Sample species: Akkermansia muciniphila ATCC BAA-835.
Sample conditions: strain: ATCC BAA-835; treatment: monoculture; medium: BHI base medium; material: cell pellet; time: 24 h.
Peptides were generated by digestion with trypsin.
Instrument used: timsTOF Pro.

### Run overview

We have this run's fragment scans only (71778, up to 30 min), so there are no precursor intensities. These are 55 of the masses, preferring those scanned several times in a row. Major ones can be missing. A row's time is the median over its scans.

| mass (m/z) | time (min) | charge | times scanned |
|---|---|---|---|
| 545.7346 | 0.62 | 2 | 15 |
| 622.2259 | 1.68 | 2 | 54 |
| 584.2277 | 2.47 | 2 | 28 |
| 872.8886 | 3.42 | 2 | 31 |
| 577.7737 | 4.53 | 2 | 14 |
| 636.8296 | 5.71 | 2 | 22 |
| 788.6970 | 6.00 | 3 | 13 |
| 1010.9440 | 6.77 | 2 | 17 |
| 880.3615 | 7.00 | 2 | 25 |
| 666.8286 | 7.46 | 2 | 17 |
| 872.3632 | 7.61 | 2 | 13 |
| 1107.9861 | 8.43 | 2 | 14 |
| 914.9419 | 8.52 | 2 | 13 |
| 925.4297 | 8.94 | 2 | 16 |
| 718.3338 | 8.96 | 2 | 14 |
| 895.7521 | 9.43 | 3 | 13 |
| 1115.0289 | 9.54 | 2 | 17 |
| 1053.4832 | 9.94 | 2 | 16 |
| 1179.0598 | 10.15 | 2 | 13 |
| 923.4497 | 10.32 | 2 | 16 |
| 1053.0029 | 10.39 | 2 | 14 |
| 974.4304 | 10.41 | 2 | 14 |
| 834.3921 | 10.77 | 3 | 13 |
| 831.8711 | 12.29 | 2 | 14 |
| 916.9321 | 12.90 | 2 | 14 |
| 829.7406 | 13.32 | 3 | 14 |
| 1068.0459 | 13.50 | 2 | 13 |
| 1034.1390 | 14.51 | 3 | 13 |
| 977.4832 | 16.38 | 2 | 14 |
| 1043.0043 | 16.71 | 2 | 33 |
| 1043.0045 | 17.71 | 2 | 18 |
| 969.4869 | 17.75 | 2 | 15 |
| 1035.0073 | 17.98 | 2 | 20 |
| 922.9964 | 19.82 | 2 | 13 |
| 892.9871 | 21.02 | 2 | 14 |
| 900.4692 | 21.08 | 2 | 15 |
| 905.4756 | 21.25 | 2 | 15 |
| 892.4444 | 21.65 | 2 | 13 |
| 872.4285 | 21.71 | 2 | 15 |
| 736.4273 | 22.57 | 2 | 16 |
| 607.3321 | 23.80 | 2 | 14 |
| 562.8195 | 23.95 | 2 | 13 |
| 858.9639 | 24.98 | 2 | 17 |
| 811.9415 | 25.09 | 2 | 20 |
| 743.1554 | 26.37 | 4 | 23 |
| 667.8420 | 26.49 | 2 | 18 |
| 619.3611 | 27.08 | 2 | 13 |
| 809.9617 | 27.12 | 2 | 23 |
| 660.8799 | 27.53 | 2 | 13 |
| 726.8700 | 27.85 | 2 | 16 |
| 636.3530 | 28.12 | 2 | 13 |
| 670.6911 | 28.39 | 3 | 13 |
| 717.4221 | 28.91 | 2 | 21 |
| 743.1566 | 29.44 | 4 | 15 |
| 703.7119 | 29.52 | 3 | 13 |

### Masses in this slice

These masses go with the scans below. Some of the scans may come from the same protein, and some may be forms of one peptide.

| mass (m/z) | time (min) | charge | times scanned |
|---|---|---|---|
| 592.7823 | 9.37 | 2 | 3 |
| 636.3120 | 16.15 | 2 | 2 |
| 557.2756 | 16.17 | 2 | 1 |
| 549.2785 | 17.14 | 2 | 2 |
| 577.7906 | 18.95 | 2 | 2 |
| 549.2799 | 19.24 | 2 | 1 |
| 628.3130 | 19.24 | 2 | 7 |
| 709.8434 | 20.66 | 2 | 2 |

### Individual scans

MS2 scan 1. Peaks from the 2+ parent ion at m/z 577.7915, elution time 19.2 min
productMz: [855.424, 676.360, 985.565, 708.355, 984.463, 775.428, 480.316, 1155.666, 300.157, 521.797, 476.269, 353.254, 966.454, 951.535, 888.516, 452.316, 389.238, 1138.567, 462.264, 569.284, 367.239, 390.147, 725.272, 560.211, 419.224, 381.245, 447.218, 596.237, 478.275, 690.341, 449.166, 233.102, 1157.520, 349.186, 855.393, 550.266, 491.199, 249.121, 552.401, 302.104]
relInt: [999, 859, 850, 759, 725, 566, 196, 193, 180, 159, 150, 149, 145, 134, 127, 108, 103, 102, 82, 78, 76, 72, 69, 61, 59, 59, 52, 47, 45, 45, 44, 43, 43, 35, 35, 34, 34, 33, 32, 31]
Potential peptides:
- GIEFMTSELK (0.99)
From: Outer membrane autotransporter barrel domain protein (Amuc_0687, B2UPY9)
Assigned peaks: 300.16 = b3, 389.24 = y3, 419.22 = a4, 447.22 = b4, 449.17 = internal-MTSE, 476.27 = y4, 690.34 = y6-H2O, 708.36 = y6, 855.42 = y7, 966.45 = y8-H2O, 984.46 = y8

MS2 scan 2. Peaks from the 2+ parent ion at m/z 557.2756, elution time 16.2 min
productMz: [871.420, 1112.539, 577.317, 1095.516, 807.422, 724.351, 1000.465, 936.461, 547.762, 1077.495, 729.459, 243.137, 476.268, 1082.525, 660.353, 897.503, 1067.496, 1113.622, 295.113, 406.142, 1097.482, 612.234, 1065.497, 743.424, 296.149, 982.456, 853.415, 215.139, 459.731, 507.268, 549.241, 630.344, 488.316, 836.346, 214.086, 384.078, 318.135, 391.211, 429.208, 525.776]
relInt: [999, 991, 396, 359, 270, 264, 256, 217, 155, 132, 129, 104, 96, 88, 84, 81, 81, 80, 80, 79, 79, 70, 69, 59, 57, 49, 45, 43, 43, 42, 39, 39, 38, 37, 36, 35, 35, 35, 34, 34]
Potential peptides:
- IEFM(+15.99)TSELK (0.99)
From: Outer membrane autotransporter barrel domain protein (Amuc_0687, B2UPY9)
Assigned peaks: 215.14 = a2, 476.27 = y4, 577.32 = y5, 660.35 = y6-CH4SO, 724.35 = y6, 807.42 = y7-CH4SO, 836.35 = b7-H2O, 853.42 = y7-H2O, 871.42 = y7, 936.46 = y8-CH4SO, 982.46 = y8-H2O, 1000.47 = y8

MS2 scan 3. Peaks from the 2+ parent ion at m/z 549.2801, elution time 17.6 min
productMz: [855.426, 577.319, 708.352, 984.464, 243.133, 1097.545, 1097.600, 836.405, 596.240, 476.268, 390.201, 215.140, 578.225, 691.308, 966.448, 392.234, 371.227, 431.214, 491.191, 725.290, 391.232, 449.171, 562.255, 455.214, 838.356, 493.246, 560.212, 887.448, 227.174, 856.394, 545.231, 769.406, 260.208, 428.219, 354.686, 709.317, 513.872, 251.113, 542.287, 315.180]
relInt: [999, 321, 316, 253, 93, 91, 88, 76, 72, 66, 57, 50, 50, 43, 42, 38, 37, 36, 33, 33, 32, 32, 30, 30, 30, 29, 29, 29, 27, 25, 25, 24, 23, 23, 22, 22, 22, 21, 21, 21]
Against scan 2, this peptide measures about 15.99 Da lighter. The peaks in common include scan 2's y4 and y5. Shifted by that mass: that scan's y6 to 708.35, y7 to 855.43, y8 to 984.46.
Potential peptides:
- IEFMTSELK (0.99)
From: Outer membrane autotransporter barrel domain protein (Amuc_0687, B2UPY9)
Assigned peaks: 215.14 = a2, 243.13 = b2, 354.69 = y6++, 371.23 = y3-H2O, 390.20 = b3, 428.22 = y7++, 431.21 = internal-TSEL, 449.17 = internal-MTSE, 476.27 = y4, 577.32 = y5, 691.31 = b6-H2O, 708.35 = y6, 709.32 = b6, 838.36 = b7, 855.43 = y7, 966.45 = y8-H2O, 984.46 = y8, 1097.55 = p

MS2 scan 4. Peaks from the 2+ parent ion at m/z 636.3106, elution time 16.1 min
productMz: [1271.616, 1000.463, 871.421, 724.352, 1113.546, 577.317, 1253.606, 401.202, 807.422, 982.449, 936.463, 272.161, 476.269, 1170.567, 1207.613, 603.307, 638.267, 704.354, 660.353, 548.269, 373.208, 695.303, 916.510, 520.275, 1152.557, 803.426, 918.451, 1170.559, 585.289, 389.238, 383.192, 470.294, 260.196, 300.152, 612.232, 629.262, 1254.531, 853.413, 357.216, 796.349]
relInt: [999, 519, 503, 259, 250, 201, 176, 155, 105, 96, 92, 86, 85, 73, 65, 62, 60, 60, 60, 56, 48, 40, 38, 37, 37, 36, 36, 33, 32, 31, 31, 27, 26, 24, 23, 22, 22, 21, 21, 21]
Relative to scan 2, the neutral mass is about 158.07 Da heavier. Shared peaks include scan 2's y4, y5, y6, y7 and y8.
Potential peptides:
- TGIEFM(+15.99)TSELK (0.99)
From: Outer membrane autotransporter barrel domain protein (Amuc_0687, B2UPY9)
Assigned peaks: 260.20 = y2, 272.16 = b3, 373.21 = a4, 383.19 = b4-H2O, 389.24 = y3, 401.20 = b4, 476.27 = y4, 520.28 = a5, 548.27 = b5, 577.32 = y5, 660.35 = y6-CH4SO, 695.30 = b6, 724.35 = y6, 796.35 = b7, 807.42 = y7-CH4SO, 853.41 = y7-H2O, 871.42 = y7, 936.46 = y8-CH4SO, 982.45 = y8-H2O, 1000.46 = y8, 1113.55 = y9, 1152.56 = y10-H2O, 1170.57 = y10, 1271.62 = p

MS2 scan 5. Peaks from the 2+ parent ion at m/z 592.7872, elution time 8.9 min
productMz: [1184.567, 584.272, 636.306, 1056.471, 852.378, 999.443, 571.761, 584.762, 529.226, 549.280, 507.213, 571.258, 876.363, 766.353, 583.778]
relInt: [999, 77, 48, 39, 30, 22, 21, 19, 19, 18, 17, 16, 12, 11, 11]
Potential peptides:
- KGFSESGPYGR (0.90)
From: Outer membrane autotransporter barrel domain protein (Amuc_0687, B2UPY9)
Assigned peaks: 549.28 = y5, 583.78 = p-H2O++, 584.27 = p-NH3++, 636.31 = b6, 852.38 = y8, 999.44 = y9, 1056.47 = y10, 1184.57 = p

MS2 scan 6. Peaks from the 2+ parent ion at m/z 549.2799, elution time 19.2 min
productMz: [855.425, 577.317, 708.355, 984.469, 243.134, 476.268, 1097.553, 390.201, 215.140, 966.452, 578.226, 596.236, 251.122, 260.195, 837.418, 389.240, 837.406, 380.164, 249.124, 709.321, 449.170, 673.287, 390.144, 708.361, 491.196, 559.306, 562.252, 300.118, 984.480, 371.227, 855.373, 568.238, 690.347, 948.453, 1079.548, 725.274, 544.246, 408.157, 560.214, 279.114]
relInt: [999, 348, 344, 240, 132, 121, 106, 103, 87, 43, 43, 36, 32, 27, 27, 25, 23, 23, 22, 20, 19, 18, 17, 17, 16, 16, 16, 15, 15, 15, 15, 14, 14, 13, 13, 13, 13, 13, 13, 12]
The same precursor as scan 3, but 2 min later. Shared peaks include that scan's b2, b3, b6, y4, y5, y6, y7 and y8.
Potential peptides:
- IEFMTSELK (0.99)
From: Outer membrane autotransporter barrel domain protein (Amuc_0687, B2UPY9)
Assigned peaks: 215.14 = a2, 243.13 = b2, 251.12 = internal-FM-CO, 260.20 = y2, 279.11 = internal-FM, 371.23 = y3-H2O, 380.16 = internal-FMT, 389.24 = y3, 390.14 = internal-EFM-H2O, 390.20 = b3, 408.16 = internal-EFM, 449.17 = internal-MTSE, 476.27 = y4, 559.31 = y5-H2O, 577.32 = y5, 690.35 = y6-H2O, 708.36 = y6, 709.32 = b6, 837.42 = y7-H2O, 855.43 = y7, 966.45 = y8-H2O, 984.47 = y8, 1097.55 = p

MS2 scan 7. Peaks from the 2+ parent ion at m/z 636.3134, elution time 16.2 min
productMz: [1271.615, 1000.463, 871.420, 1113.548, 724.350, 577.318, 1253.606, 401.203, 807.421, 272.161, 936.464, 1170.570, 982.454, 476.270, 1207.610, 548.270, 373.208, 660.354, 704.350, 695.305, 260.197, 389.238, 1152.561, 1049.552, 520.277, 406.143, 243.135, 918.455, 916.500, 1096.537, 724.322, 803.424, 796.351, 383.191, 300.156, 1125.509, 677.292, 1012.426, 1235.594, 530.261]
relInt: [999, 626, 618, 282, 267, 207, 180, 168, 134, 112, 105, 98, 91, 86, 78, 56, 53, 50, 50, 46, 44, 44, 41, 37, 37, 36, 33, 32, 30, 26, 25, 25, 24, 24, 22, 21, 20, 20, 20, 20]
Same precursor as scan 4 and at about the same time. The peaks in common include that scan's y3, y4, y5, y6, y7, y8, y9 and y10.
Potential peptides:
- TGIEFM(+15.99)TSELK (0.99)
From: Outer membrane autotransporter barrel domain protein (Amuc_0687, B2UPY9)
Assigned peaks: 243.14 = internal-IE, 260.20 = y2, 272.16 = b3, 300.16 = internal-GIE, 373.21 = a4, 383.19 = b4-H2O, 389.24 = y3, 401.20 = b4, 476.27 = y4, 520.28 = a5, 530.26 = b5-H2O, 548.27 = b5, 577.32 = y5, 660.35 = y6-CH4SO, 677.29 = b6-H2O, 695.31 = b6, 724.35 = y6, 796.35 = b7, 807.42 = y7-CH4SO, 871.42 = y7, 936.46 = y8-CH4SO, 982.45 = y8-H2O, 1000.46 = y8, 1012.43 = b9, 1049.55 = y9-CH4SO, 1113.55 = y9, 1125.51 = b10, 1152.56 = y10-H2O, 1170.57 = y10, 1271.62 = p

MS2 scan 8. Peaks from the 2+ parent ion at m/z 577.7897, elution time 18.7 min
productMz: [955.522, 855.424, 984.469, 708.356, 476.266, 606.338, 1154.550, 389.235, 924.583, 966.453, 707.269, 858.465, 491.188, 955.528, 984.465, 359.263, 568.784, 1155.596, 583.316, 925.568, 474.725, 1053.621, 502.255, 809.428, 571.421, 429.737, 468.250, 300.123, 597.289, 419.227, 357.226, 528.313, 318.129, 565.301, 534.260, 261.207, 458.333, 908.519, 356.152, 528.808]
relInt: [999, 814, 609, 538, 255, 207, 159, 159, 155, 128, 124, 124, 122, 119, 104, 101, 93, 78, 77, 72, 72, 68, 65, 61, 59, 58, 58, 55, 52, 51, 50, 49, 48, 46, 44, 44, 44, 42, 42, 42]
The same precursor as scan 1. Shared peaks include that scan's y3, y4, y6, y7 and y8.
Potential peptides:
- GIEFMTSELK (0.99)
From: Outer membrane autotransporter barrel domain protein (Amuc_0687, B2UPY9)
Assigned peaks: 318.13 = internal-TSE, 389.24 = y3, 476.27 = y4, 568.78 = p-H2O++, 708.36 = y6, 855.42 = y7, 966.45 = y8-H2O, 984.47 = y8

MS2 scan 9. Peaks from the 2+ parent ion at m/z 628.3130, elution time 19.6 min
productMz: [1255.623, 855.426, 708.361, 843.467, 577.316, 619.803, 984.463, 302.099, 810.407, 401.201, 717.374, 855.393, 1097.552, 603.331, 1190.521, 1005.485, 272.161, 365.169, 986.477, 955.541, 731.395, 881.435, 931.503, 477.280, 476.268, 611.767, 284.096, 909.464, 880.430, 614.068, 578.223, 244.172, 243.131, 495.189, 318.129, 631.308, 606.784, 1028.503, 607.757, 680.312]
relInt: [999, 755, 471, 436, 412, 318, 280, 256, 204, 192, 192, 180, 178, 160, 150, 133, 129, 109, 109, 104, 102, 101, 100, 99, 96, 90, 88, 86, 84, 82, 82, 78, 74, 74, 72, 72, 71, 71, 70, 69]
Relative to scan 4, this peptide measures about 16.00 Da lighter. The peaks in common include scan 4's b3, b4, y4 and y5. Moved by the same mass: scan 4's y6 to 708.36, y7 to 855.43, y8 to 984.46, y9 to 1097.55.
Potential peptides:
- TGIEFMTSELK (0.99)
From: Outer membrane autotransporter barrel domain protein (Amuc_0687, B2UPY9)
Assigned peaks: 272.16 = b3, 318.13 = internal-TSE, 401.20 = b4, 476.27 = y4, 577.32 = y5, 619.80 = p-NH3++, 708.36 = y6, 855.43 = y7, 984.46 = y8, 1097.55 = y9, 1255.62 = p

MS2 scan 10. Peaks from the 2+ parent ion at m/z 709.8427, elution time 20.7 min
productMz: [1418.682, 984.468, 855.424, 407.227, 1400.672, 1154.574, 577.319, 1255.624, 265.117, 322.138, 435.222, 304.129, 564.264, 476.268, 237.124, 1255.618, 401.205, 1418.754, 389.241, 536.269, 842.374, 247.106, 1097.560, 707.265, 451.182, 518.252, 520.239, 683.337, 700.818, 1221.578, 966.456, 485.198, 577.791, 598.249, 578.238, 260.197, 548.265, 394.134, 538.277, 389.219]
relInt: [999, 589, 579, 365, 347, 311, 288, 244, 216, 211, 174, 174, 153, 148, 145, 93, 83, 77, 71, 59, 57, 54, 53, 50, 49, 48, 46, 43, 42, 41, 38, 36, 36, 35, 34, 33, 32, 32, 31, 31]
Relative to scan 9, the neutral mass is about 163.06 Da heavier. Shared peaks include that scan's y4, y5, y7, y8 and y9. Moved by the same mass: that scan's b3 to 435.22 (b4 here), b4 to 564.26 (b5 here).
Potential peptides:
- YTGIEFMTSELK (0.99)
From: Outer membrane autotransporter barrel domain protein (Amuc_0687, B2UPY9)
Assigned peaks: 237.12 = a2, 247.11 = b2-H2O, 260.20 = y2, 265.12 = b2, 304.13 = b3-H2O, 322.14 = b3, 389.24 = y3, 401.21 = internal-TGIE, 407.23 = a4, 435.22 = b4, 476.27 = y4, 536.27 = a5, 564.26 = b5, 577.32 = y5, 577.79 = y10++, 842.37 = b7, 855.42 = y7, 966.46 = y8-H2O, 984.47 = y8, 1097.56 = y9, 1154.57 = y10, 1255.62 = y11, 1418.68 = p

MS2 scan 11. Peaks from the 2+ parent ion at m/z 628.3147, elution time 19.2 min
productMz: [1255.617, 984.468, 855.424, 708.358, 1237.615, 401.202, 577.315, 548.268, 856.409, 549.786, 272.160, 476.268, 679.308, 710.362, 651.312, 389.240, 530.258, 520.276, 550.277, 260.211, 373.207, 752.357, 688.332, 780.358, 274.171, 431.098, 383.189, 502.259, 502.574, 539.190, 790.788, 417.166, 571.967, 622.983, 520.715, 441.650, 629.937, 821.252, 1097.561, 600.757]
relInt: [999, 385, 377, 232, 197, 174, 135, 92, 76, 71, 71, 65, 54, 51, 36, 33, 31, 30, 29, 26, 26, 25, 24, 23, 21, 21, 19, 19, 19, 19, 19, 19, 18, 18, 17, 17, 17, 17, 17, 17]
Same precursor as scan 9 and at about the same time. The peaks in common include scan 9's b3, b4, y4, y5, y6, y7, y8 and y9.
Potential peptides:
- TGIEFMTSELK (0.99)
From: Outer membrane autotransporter barrel domain protein (Amuc_0687, B2UPY9)
Assigned peaks: 272.16 = b3, 373.21 = a4, 383.19 = b4-H2O, 389.24 = y3, 401.20 = b4, 476.27 = y4, 520.28 = a5, 530.26 = b5-H2O, 548.27 = b5, 577.32 = y5, 651.31 = a6, 679.31 = b6, 708.36 = y6, 780.36 = b7, 855.42 = y7, 984.47 = y8, 1097.56 = y9, 1255.62 = p

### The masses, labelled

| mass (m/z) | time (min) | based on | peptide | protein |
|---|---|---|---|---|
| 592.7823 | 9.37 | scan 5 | KGFSESGPYGR | Outer membrane autotransporter barrel domain protein (B2UPY9) |
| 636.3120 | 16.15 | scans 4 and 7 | TGIEFM(+15.99)TSELK | Outer membrane autotransporter barrel domain protein (B2UPY9) |
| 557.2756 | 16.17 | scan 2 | IEFM(+15.99)TSELK | Outer membrane autotransporter barrel domain protein (B2UPY9) |
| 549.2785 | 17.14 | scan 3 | IEFMTSELK | Outer membrane autotransporter barrel domain protein (B2UPY9) |
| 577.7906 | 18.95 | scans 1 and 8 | GIEFMTSELK | Outer membrane autotransporter barrel domain protein (B2UPY9) |
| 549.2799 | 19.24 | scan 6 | IEFMTSELK | Outer membrane autotransporter barrel domain protein (B2UPY9) |
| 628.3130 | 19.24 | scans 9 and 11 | TGIEFMTSELK | Outer membrane autotransporter barrel domain protein (B2UPY9) |
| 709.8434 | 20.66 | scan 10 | YTGIEFMTSELK | Outer membrane autotransporter barrel domain protein (B2UPY9) |

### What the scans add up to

- Scans 1, 2, 3, 4, 5, 6, 7, 8, 9, 10 and 11: 5 peptides of Outer membrane autotransporter barrel domain protein (Amuc_0687, B2UPY9). These scans cover residues 912-933 of its 1044 residues.